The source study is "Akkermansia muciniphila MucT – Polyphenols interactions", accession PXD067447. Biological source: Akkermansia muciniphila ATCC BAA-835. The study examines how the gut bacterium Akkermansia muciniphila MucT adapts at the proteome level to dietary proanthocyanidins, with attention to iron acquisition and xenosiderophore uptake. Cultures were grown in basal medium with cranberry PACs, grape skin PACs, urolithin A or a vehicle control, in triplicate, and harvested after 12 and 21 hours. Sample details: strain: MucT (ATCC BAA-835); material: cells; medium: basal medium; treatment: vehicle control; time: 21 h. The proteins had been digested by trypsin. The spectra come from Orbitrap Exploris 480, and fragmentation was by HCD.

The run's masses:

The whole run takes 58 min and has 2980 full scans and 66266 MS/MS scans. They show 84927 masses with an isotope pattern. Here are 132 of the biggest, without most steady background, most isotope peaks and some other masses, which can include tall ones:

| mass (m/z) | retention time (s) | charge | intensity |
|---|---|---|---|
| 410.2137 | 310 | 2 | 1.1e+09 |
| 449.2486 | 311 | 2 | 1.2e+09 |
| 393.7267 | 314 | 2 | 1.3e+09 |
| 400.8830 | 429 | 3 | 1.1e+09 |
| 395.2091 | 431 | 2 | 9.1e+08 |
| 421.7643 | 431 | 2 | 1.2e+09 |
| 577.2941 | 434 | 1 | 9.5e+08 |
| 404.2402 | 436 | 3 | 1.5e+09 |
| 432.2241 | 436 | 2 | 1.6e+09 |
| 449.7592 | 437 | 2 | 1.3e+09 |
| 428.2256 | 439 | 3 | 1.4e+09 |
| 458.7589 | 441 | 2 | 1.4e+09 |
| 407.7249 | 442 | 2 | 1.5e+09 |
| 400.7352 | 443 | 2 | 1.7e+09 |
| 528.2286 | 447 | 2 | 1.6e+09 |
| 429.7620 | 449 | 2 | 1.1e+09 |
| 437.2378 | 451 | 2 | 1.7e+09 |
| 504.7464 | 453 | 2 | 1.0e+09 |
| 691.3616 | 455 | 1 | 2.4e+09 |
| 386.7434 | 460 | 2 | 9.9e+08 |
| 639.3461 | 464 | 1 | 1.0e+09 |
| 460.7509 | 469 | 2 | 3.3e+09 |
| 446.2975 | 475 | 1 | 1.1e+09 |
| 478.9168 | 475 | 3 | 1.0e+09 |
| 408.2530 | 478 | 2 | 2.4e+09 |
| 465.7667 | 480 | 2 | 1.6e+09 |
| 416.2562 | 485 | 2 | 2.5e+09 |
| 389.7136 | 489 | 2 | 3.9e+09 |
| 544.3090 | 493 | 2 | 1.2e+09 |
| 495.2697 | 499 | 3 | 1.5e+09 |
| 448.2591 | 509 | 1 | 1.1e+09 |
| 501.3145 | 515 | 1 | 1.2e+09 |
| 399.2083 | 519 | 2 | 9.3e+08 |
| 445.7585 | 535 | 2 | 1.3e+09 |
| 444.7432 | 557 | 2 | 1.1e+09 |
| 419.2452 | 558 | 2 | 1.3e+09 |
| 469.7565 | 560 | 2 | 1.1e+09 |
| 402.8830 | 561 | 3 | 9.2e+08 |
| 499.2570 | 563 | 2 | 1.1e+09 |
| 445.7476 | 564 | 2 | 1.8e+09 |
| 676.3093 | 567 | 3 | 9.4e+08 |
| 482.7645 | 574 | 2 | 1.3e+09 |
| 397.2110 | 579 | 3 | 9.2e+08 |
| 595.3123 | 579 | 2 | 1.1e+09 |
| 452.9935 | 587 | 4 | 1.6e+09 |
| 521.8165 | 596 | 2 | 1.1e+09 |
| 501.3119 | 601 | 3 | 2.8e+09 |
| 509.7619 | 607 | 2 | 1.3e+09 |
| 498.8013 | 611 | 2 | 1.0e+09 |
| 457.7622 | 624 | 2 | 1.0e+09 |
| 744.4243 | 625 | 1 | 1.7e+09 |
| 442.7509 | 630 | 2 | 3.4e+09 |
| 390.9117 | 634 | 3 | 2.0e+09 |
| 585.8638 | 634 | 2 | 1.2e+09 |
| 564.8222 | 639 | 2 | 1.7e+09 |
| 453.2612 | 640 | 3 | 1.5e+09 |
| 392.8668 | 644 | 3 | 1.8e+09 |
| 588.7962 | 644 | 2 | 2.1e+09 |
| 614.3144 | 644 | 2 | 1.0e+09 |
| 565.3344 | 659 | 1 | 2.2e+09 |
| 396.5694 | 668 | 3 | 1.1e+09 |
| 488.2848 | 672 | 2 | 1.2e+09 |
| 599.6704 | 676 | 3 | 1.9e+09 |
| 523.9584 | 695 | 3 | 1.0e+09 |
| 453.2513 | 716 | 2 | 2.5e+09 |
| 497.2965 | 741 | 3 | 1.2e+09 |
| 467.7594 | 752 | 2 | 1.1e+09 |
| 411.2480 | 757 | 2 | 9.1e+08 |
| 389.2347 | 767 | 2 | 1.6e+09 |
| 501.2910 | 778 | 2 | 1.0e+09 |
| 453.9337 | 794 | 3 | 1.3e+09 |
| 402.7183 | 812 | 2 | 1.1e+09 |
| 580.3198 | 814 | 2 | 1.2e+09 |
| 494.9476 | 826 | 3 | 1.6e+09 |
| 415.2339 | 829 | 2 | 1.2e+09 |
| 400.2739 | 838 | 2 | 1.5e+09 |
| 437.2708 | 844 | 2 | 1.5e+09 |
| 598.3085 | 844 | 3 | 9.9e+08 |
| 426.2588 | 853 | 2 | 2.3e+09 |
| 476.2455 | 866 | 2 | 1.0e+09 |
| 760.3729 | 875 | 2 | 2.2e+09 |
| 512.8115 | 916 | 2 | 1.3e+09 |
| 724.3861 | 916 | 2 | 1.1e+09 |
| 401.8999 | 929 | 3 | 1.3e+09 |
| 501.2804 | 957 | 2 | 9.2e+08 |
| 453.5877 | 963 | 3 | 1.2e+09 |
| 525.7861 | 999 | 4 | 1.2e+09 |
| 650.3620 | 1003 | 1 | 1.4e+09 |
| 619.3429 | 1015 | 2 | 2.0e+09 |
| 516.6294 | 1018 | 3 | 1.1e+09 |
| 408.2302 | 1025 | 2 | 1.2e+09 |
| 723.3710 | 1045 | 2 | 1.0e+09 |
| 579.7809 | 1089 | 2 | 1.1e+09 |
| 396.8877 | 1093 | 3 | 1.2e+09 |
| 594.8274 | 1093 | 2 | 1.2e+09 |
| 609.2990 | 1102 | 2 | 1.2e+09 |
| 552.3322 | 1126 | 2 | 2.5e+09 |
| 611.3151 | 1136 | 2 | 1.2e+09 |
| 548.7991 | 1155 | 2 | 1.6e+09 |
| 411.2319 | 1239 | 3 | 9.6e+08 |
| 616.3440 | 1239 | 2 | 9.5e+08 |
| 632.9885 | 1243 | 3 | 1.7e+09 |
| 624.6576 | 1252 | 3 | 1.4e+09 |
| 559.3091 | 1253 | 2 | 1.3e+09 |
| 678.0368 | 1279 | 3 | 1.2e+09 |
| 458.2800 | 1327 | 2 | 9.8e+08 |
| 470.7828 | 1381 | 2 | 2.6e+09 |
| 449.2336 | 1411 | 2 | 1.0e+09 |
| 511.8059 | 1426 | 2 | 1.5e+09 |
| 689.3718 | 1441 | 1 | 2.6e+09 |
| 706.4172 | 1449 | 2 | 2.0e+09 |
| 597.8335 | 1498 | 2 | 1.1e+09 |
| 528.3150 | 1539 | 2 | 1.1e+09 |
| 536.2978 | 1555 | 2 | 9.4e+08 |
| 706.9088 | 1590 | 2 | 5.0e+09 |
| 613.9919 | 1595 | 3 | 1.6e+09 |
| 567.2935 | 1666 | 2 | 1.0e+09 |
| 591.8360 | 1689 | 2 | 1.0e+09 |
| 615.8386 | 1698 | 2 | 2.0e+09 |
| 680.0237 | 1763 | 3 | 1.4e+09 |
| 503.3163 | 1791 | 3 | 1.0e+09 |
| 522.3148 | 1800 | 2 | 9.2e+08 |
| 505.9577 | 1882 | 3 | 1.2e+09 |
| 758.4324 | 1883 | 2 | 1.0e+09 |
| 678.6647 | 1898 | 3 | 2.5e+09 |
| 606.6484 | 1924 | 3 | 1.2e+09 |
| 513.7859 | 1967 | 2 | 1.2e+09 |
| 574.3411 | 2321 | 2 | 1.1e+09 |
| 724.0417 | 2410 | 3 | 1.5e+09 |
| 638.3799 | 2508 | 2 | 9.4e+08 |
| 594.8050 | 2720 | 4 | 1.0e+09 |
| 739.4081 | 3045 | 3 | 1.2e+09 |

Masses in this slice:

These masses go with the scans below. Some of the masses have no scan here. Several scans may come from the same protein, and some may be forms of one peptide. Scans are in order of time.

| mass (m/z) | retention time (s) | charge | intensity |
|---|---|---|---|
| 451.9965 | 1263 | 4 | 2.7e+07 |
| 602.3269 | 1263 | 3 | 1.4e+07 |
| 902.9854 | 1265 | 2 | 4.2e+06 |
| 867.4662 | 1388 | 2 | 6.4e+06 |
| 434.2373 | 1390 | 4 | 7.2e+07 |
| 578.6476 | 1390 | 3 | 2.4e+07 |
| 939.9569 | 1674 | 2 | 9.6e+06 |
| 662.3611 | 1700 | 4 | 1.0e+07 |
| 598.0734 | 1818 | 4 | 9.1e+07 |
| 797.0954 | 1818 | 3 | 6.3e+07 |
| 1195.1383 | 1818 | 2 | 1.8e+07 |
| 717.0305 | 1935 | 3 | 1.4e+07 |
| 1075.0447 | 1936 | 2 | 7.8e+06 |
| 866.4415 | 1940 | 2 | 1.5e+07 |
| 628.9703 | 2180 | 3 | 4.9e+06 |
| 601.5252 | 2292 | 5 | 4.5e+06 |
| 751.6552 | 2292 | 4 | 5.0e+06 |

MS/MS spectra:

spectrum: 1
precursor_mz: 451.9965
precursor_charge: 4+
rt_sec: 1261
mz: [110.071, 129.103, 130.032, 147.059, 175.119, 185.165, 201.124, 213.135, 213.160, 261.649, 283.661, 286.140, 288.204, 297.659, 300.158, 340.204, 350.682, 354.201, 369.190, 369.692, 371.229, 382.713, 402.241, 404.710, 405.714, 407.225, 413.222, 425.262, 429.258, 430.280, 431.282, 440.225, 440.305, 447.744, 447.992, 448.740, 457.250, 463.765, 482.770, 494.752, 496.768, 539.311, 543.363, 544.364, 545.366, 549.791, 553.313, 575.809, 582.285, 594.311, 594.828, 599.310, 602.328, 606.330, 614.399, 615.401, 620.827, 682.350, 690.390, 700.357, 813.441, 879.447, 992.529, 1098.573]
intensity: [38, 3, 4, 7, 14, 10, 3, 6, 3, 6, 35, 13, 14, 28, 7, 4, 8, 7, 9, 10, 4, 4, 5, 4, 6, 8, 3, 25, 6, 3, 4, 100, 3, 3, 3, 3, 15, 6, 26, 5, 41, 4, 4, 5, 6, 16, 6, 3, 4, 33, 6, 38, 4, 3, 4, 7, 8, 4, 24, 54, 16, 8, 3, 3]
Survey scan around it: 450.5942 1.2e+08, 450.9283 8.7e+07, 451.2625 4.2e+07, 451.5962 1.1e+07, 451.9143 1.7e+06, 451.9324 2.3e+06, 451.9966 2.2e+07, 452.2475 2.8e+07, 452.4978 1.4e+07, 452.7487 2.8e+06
Interpretation: TRQAHIGDIITC[Propionamide]HIR (confidence 0.90)
From: Large ribosomal subunit protein uL14 (rplN, B2UMS9)
Assignments: 110.071 H immonium, 175.119 y1, 213.135 y3++, 286.140 internal IGD, 288.204 y2, 297.659 b5++, 300.158 y4++, 350.682 y5++, 354.201 b6++, 369.190 b3-NH3, 382.713 b7++, 407.225 y6++, 425.262 y3, 429.258 a4, 440.225 b8++, 447.744 precursor-NH3++++, 447.992 precursor-NH3++++ M+1, 457.250 b4, 463.765 y7++, 496.768 b9++, 549.791 y9++, 553.313 b10++, 582.285 y4-NH3, 594.311 b5, 594.828 b11-H2O++, 599.310 y4, 602.328 precursor+++, 606.330 y10++, 682.350 y5-H2O, 700.357 y5, 813.441 y6, 879.447 b8, 992.529 b9, 1098.573 y9

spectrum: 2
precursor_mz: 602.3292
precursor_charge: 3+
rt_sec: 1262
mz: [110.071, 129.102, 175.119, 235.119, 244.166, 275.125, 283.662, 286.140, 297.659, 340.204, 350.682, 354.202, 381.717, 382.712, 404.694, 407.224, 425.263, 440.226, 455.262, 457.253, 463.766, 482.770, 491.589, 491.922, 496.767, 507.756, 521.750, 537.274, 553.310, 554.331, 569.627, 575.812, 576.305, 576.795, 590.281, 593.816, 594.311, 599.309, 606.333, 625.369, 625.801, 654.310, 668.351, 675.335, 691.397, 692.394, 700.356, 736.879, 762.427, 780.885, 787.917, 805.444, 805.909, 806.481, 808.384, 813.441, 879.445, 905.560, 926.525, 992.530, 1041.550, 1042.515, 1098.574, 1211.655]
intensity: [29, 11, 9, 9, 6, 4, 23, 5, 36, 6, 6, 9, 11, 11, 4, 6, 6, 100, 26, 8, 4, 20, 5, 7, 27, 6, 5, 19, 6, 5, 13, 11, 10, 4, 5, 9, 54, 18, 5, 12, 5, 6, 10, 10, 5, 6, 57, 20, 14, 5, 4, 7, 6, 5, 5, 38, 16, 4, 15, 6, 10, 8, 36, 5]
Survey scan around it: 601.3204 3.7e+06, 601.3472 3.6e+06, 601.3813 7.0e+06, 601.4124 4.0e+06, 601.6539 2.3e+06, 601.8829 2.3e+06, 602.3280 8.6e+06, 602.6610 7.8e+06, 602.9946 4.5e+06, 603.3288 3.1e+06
The same neutral mass as scan 1, at another charge and at about the same time. Recurring here: that scan's y4, y5, y5++, y6, y6++, y7++, y9 and y10++.
Interpretation: TRQAHIGDIITC[Propionamide]HIR (confidence 0.90)
From: Large ribosomal subunit protein uL14 (rplN, B2UMS9)
Assignments: 110.071 H immonium, 175.119 y1, 286.140 internal IGD, 297.659 b5++, 350.682 y5++, 354.202 b6++, 382.712 b7++, 407.224 y6++, 425.263 y3, 440.226 b8++, 457.253 b4, 463.766 y7++, 496.767 b9++, 553.310 b10++, 576.305 b5-H2O, 594.311 b5, 599.309 y4, 606.333 y10++, 700.356 y5, 813.441 y6, 879.445 b8, 926.525 y7, 992.530 b9, 1041.550 y8, 1098.574 y9, 1211.655 y10

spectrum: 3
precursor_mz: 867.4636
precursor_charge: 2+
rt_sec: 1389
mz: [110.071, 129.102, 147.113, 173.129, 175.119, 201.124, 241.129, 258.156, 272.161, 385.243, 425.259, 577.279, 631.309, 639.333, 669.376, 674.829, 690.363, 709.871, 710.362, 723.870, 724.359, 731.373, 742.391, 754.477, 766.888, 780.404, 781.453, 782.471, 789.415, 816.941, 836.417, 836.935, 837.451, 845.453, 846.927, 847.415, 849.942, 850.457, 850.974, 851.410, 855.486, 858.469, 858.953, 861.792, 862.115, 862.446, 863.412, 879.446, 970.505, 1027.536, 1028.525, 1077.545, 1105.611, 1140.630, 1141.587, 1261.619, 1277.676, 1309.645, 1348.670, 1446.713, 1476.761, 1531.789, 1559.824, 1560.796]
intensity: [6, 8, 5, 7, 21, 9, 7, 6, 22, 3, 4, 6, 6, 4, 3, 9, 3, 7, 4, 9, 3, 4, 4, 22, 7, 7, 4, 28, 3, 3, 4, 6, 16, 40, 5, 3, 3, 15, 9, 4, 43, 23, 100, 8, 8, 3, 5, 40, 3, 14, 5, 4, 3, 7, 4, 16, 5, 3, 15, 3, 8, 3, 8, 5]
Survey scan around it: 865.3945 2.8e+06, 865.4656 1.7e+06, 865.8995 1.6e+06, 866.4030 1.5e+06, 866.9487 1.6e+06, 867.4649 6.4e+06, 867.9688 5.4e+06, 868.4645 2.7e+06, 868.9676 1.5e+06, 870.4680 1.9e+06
Against scan 1, the neutral mass is about 71.04 Da lighter. The peaks in common include that scan's b8, y1 and y3. Shifted by that mass: scan 1's y6 to 742.391, y9 to 1027.536.
Interpretation: TRQAHIGDIITCHIR (confidence 0.99)
From: Large ribosomal subunit protein uL14 (rplN, B2UMS9)
Assignments: 110.071 H immonium, 175.119 y1, 241.129 b2-NH3, 258.156 b2, 425.259 y3, 577.279 b5-NH3, 639.333 y11++, 690.363 b6-NH3, 723.870 b13++, 742.391 y6, 780.404 b14++, 816.941 y14++, 855.486 y7, 858.469 precursor-H2O++, 858.953 precursor-NH3++, 879.446 b8, 970.505 y8, 1027.536 y9, 1105.611 b10, 1140.630 y10, 1277.676 y11, 1309.645 b12, 1446.713 b13, 1476.761 y13, 1559.824 b14

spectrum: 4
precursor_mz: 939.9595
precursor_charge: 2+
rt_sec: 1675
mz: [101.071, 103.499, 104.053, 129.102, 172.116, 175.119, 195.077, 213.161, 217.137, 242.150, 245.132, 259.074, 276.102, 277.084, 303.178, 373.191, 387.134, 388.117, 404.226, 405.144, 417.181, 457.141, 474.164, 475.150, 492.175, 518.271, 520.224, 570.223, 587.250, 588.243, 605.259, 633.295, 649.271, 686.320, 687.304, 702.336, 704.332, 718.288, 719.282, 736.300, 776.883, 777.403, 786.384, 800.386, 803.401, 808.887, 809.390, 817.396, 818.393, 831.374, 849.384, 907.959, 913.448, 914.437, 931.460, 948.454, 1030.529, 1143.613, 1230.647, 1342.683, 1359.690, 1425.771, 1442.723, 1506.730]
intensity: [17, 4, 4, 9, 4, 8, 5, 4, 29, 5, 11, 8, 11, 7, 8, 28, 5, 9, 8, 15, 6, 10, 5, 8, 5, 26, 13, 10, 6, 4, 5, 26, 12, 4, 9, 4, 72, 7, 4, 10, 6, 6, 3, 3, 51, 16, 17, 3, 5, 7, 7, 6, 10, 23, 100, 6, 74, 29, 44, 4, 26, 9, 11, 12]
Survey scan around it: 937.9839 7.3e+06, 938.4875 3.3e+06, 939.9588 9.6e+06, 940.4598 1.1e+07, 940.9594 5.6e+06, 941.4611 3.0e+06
Interpretation: MIQM[Oxidation]ESLVQVADNTGAR (confidence 0.99)
From: Large ribosomal subunit protein uL14 (rplN, B2UMS9)
Assignments: 101.071 Q immonium, 104.053 M immonium, 175.119 y1, 213.161 internal LV, 217.137 a2, 242.150 internal IQ, 245.132 b2, 259.074 internal M[Oxidation]E-H2O, 276.102 internal QM[Oxidation], 277.084 internal M[Oxidation]E, 303.178 y3, 373.191 b3, 387.134 internal QM[Oxidation]E-H2O, 404.226 y4, 405.144 internal QM[Oxidation]E, 492.175 internal QM[Oxidation]ES, 518.271 y5, 520.224 b4, 633.295 y6, 649.271 b5, 686.320 y7-H2O, 687.304 y7-NH3, 704.332 y7, 718.288 b6-H2O, 719.282 b6-NH3, 736.300 b6, 803.401 y8, 808.887 y15-H2O++, 809.390 y15-H2O++ M+1, 831.374 b7-H2O, 849.384 b7, 907.959 precursor-CH4SO++, 913.448 y9-H2O, 914.437 y9-NH3, 931.460 y9, 948.454 b8, 1030.529 y10, 1143.613 y11, 1230.647 y12, 1359.690 y13, 1442.723 y14-CH4SO, 1506.730 y14

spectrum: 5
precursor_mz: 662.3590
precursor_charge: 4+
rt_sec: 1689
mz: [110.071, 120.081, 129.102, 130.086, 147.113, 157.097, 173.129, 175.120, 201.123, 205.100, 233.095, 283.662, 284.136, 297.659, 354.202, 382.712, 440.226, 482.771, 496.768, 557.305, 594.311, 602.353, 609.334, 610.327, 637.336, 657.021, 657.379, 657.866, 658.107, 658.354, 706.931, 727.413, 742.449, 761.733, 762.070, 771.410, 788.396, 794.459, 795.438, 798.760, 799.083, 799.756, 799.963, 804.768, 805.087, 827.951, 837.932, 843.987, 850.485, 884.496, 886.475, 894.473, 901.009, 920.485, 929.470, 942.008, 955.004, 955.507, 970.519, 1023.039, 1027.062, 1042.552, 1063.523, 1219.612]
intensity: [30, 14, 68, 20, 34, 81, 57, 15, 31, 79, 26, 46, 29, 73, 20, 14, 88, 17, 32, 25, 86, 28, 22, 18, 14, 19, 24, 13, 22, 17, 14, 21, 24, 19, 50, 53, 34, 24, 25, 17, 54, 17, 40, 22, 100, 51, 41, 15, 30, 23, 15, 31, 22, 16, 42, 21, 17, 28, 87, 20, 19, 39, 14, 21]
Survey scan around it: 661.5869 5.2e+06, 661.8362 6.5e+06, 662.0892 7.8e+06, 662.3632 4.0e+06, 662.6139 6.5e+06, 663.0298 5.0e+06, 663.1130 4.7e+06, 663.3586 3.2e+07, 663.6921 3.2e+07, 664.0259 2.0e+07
Against scan 2, the neutral mass is about 841.44 Da heavier. Recurring here: that scan's b5, b5++, b6++, b7++, b8++ and b9++. Shifted by that mass, divided by the ion's charge: scan 2's y5++ to 771.410 (y14++ here), y6++ to 827.951 (y15++ here), y7++ to 884.496 (y16++ here), y10++ to 1027.062 (y19++ here).
Interpretation: TRQAHIGDIITCHIRESIPTASVK (confidence 0.90)
From: Large ribosomal subunit protein uL14 (rplN, B2UMS9)
Assignments: 110.071 H immonium, 129.102 y1-H2O, 130.086 y1-NH3, 147.113 y1, 297.659 b5++, 354.202 b6++, 382.712 b7++, 440.226 b8++, 496.768 b9++, 594.311 b5, 602.353 y6, 658.107 precursor-NH3++++, 658.354 precursor-NH3++++ M+1, 771.410 y14++, 827.951 y15++, 884.496 y16++, 942.008 y17++, 970.519 y18++, 1023.039 b18++, 1027.062 y19++

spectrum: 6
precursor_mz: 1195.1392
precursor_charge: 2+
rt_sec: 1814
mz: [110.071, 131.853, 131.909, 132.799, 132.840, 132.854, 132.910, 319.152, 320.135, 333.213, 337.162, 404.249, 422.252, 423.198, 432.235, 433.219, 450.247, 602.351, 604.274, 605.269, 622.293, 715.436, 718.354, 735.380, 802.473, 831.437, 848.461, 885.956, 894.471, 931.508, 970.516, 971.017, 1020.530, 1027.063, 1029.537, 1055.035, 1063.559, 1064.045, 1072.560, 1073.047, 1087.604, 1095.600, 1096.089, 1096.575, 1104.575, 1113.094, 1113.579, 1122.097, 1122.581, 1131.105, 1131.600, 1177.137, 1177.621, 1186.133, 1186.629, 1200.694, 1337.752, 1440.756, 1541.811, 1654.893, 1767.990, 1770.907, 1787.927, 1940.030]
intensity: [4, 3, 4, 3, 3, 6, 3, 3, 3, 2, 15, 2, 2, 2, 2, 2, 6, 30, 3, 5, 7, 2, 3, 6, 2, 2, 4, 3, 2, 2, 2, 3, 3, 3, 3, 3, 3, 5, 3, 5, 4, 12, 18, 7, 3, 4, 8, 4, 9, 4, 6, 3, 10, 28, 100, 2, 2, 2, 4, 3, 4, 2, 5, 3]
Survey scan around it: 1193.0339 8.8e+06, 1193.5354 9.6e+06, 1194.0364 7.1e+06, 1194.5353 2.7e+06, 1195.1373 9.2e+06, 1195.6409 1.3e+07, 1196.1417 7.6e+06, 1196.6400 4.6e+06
Relative to scan 5, this peptide measures about 257.14 Da lighter. Shared peaks include scan 5's y6, y18++ and y19++. Shifted by that mass, divided by the ion's charge: that scan's b5 to 337.162 (b3 here), b18++ to 894.471 (b16++ here).
Interpretation: QAHIGDIITCHIRESIPTASVK (confidence 0.99)
From: Large ribosomal subunit protein uL14 (rplN, B2UMS9)
Assignments: 110.071 H immonium, 319.152 b3-H2O, 320.135 b3-NH3, 333.213 y3, 337.162 b3, 404.249 y4, 422.252 a4, 423.198 internal HIGD, 432.235 b4-H2O, 433.219 b4-NH3, 450.247 b4, 602.351 y6, 605.269 b6-NH3, 622.293 b6, 715.436 y7, 718.354 b7-NH3, 735.380 b7, 802.473 y8, 831.437 b8-NH3, 848.461 b8, 885.956 b16-NH3++, 894.471 b16++, 931.508 y9, 970.516 y18++, 971.017 y18++ M+1, 1020.530 b19-NH3++, 1027.063 y19++, 1063.559 b20-H2O++, 1064.045 b20-NH3++, 1072.560 b20++, 1087.604 y10, 1095.600 y20++, 1113.579 b21-NH3++, 1122.097 b21++, 1122.581 y21-NH3++, 1131.105 y21++, 1131.600 y21++ M+1, 1186.133 precursor-H2O++, 1186.629 precursor-NH3++, 1200.694 y11, 1337.752 y12, 1440.756 y13, 1541.811 y14, 1654.893 y15, 1767.990 y16, 1770.907 b16-NH3, 1787.927 b16, 1940.030 y18

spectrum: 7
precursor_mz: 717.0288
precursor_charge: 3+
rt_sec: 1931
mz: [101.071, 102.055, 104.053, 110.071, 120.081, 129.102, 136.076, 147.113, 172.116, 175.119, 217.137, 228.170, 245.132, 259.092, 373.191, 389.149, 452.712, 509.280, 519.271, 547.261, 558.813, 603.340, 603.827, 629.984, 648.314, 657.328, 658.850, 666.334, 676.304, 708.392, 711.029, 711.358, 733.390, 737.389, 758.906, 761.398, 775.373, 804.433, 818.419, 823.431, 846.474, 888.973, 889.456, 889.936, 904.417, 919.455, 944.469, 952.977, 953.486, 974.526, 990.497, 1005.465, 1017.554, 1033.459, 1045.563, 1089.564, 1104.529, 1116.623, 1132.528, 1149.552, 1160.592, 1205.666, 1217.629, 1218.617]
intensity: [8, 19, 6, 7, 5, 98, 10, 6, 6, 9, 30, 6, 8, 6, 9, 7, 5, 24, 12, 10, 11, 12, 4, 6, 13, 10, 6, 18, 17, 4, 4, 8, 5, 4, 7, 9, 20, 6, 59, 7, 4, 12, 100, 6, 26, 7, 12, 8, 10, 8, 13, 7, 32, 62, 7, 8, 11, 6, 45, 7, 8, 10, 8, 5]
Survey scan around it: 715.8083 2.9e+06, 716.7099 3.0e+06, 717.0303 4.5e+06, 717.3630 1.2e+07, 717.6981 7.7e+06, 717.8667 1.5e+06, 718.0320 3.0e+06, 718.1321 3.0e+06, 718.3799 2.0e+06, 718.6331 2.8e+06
Interpretation: MIQMESLVQVADNTGARSAK (confidence 0.99)
From: Large ribosomal subunit protein uL14 (rplN, B2UMS9)
Assignments: 101.071 Q immonium, 102.055 E immonium, 104.053 M immonium, 129.102 y1-H2O, 147.113 y1, 217.137 a2, 245.132 b2, 373.191 b3, 658.850 y13++, 711.029 precursor-H2O+++, 711.358 precursor-NH3+++, 758.906 y15++, 804.433 y8, 823.431 y16++, 919.455 y9, 944.469 y18-NH3++, 952.977 y18++, 953.486 y18++ M+1, 990.497 y10, 1089.564 y11, 1217.629 y12

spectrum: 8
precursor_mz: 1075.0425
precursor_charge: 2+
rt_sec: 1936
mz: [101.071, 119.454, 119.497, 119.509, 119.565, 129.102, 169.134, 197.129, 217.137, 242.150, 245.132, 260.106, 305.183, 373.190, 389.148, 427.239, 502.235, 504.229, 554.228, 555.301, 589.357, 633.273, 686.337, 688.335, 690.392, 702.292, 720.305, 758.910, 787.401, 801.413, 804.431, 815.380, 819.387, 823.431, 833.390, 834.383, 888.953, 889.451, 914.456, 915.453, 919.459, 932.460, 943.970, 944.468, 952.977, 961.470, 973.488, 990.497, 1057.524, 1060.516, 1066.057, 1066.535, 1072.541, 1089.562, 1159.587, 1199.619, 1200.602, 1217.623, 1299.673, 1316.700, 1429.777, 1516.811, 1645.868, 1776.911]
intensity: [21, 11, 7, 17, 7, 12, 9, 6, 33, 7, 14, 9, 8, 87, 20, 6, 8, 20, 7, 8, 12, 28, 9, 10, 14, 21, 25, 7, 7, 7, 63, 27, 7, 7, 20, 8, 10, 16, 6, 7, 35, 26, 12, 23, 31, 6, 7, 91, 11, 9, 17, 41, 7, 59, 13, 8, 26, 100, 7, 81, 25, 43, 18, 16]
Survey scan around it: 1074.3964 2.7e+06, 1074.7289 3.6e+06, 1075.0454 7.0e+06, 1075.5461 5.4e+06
The same neutral mass as scan 7, at another charge and at about the same time. The peaks in common include scan 7's y8, y9, y10, y11, y12, y15++, y16++ and y18++.
Interpretation: MIQMESLVQVADNTGARSAK (confidence 0.99)
From: Large ribosomal subunit protein uL14 (rplN, B2UMS9)
Assignments: 101.071 Q immonium, 129.102 y1-H2O, 217.137 a2, 242.150 internal IQ, 245.132 b2, 260.106 internal QM, 305.183 y3, 373.190 b3, 389.148 internal QME, 502.235 internal IQME, 504.229 b4, 633.273 b5, 690.392 y7, 702.292 b6-H2O, 720.305 b6, 758.910 y15++, 787.401 y8-NH3, 804.431 y8, 815.380 b7-H2O, 823.431 y16++, 833.390 b7, 888.953 y17++, 889.451 y17++ M+1, 914.456 b8-H2O, 919.459 y9, 932.460 b8, 943.970 y18-H2O++, 944.468 y18-NH3++, 952.977 y18++, 990.497 y10, 1060.516 b9, 1066.535 precursor-NH3++, 1072.541 y11-NH3, 1089.562 y11, 1159.587 b10, 1199.619 y12-H2O, 1200.602 y12-NH3, 1217.623 y12, 1299.673 y13-NH3, 1316.700 y13, 1429.777 y14, 1516.811 y15, 1645.868 y16, 1776.911 y17

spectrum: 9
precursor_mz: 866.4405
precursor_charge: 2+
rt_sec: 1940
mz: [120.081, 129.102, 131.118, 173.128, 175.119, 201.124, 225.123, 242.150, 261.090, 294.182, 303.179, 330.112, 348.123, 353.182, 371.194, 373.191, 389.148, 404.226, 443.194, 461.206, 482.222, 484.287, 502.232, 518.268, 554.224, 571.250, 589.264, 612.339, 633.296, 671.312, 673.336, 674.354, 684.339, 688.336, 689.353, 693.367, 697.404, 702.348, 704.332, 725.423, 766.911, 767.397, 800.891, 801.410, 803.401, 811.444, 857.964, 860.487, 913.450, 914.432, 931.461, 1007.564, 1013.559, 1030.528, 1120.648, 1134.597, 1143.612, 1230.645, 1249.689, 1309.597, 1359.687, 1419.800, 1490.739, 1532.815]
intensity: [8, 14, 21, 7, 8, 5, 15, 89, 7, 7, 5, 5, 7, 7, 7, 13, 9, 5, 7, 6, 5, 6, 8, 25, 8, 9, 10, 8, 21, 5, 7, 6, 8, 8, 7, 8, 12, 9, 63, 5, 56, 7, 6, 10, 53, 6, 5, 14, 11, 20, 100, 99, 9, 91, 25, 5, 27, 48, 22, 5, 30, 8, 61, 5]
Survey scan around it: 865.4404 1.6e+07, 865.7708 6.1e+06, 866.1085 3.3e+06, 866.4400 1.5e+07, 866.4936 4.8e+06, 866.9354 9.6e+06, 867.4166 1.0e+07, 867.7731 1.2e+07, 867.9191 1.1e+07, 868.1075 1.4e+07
Against scan 4, this peptide measures about 147.04 Da lighter. Recurring here: that scan's y6, y7, y8, y9, y10, y11, y12 and y13. Moved by the same mass: scan 4's b4 to 373.191 (b3 here), b5 to 502.232 (b4 here), b6 to 589.264 (b5 here), b7 to 702.348 (b6 here), b8 to 801.410 (b7 here).
Interpretation: IQMESLVQVADNTGAR (confidence 0.99)
From: Large ribosomal subunit protein uL14 (rplN, B2UMS9)
Assignments: 173.128 internal SL-CO, 175.119 y1, 201.124 internal SL, 225.123 b2-NH3, 242.150 b2, 261.090 internal ME, 303.179 y3, 330.112 internal MES-H2O, 348.123 internal MES, 373.191 b3, 389.148 internal QME, 404.226 y4, 461.206 internal MESL, 502.232 b4, 518.268 y5, 571.250 b5-H2O, 589.264 b5, 633.296 y6, 674.354 a6, 684.339 b6-H2O, 702.348 b6, 704.332 y7, 800.891 y15-H2O++, 801.410 b7, 803.401 y8, 913.450 y9-H2O, 914.432 y9-NH3, 931.461 y9, 1030.528 y10, 1143.612 y11, 1230.645 y12, 1359.687 y13, 1490.739 y14

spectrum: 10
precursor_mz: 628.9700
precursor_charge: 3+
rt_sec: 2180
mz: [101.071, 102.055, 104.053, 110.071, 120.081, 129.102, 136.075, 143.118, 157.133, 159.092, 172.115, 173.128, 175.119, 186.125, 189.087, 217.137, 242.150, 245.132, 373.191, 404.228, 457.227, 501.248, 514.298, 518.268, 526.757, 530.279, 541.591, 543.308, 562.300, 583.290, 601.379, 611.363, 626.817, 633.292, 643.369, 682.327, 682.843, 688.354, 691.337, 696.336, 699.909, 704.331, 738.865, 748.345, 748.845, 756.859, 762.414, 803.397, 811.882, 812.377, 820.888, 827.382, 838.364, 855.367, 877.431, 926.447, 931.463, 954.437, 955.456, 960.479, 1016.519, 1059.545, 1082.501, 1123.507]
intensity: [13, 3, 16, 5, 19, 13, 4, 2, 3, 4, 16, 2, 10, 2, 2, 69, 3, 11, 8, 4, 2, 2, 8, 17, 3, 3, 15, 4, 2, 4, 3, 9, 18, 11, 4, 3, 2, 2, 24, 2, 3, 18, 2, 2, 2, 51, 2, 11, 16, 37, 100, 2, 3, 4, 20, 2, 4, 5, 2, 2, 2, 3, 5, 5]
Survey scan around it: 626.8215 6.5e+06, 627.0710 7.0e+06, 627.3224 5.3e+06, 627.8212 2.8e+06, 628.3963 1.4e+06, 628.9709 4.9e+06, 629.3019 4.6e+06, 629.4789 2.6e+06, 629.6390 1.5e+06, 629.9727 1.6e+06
Interpretation: no confident match

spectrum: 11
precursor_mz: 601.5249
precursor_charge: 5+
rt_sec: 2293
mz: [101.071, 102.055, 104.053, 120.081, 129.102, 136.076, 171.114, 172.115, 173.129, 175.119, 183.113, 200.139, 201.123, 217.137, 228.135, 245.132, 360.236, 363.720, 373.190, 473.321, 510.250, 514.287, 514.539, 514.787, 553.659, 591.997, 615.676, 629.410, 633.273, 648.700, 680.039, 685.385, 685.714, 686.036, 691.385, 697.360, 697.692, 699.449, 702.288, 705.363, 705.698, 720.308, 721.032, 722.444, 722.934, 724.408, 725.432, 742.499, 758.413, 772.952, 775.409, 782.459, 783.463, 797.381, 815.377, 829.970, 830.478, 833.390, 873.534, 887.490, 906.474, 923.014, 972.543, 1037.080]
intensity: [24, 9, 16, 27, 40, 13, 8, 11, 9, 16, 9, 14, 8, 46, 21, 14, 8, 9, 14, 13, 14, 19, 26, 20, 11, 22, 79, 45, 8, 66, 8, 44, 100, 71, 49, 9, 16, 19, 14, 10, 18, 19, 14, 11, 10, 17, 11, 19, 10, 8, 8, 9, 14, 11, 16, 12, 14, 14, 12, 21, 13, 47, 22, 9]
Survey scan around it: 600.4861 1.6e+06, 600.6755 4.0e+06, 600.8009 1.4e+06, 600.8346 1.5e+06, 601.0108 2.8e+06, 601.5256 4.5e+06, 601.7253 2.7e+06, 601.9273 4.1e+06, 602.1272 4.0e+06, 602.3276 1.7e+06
Relative to scan 8, this peptide measures about 854.52 Da heavier. The peaks in common include that scan's b2, b3, b5, b6 and b7.
Interpretation: MIQMESLVQVADNTGARSAKMIGVIGKR (confidence 0.99)
From: Large ribosomal subunit protein uL14 (rplN, B2UMS9)
Assignments: 101.071 Q immonium, 102.055 E immonium, 104.053 M immonium, 171.114 internal VA, 173.129 internal SL-CO, 175.119 y1, 183.113 internal SL-H2O, 200.139 internal AK, 201.123 internal SL, 217.137 a2, 228.135 internal VQ, 245.132 b2, 360.236 y3, 373.190 b3, 473.321 y4, 553.659 y16+++, 591.997 y17+++, 615.676 y18+++, 629.410 y6, 633.273 b5, 648.700 y19+++, 691.385 y20+++, 702.288 b6-H2O, 720.308 b6, 724.408 y21+++, 742.499 y7, 772.952 y15++, 815.377 b7-H2O, 829.970 y16++, 830.478 y16++ M+1, 833.390 b7, 873.534 y8, 887.490 y17++, 923.014 y18++, 972.543 y19++

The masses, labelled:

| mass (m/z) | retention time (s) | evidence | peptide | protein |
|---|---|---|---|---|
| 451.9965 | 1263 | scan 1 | TRQAHIGDIITC[Propionamide]HIR | rplN |
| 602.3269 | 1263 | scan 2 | TRQAHIGDIITC[Propionamide]HIR | rplN |
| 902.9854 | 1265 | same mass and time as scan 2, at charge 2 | TRQAHIGDIITC[Propionamide]HIR | rplN |
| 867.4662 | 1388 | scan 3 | TRQAHIGDIITCHIR | rplN |
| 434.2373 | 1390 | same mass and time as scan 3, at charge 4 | TRQAHIGDIITCHIR | rplN |
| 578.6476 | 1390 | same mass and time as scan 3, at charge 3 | TRQAHIGDIITCHIR | rplN |
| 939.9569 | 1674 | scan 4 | MIQM[Oxidation]ESLVQVADNTGAR | rplN |
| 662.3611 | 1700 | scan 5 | TRQAHIGDIITCHIRESIPTASVK | rplN |
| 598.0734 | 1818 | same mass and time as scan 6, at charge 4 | QAHIGDIITCHIRESIPTASVK | rplN |
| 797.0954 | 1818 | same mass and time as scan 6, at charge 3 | QAHIGDIITCHIRESIPTASVK | rplN |
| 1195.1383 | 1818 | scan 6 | QAHIGDIITCHIRESIPTASVK | rplN |
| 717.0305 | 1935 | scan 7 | MIQMESLVQVADNTGARSAK | rplN |
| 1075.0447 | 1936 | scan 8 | MIQMESLVQVADNTGARSAK | rplN |
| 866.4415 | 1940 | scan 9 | IQMESLVQVADNTGAR | rplN |
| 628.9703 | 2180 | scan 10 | not assigned | - |
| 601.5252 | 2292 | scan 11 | MIQMESLVQVADNTGARSAKMIGVIGKR | rplN |
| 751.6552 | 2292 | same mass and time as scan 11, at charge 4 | MIQMESLVQVADNTGARSAKMIGVIGKR | rplN |

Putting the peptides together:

- Scans 1, 2, 3, 4, 5, 6, 7, 8, 9 and 11: 7 peptides of Large ribosomal subunit protein uL14 (rplN, B2UMS9). These scans cover residues 1-52 of its 121 residues.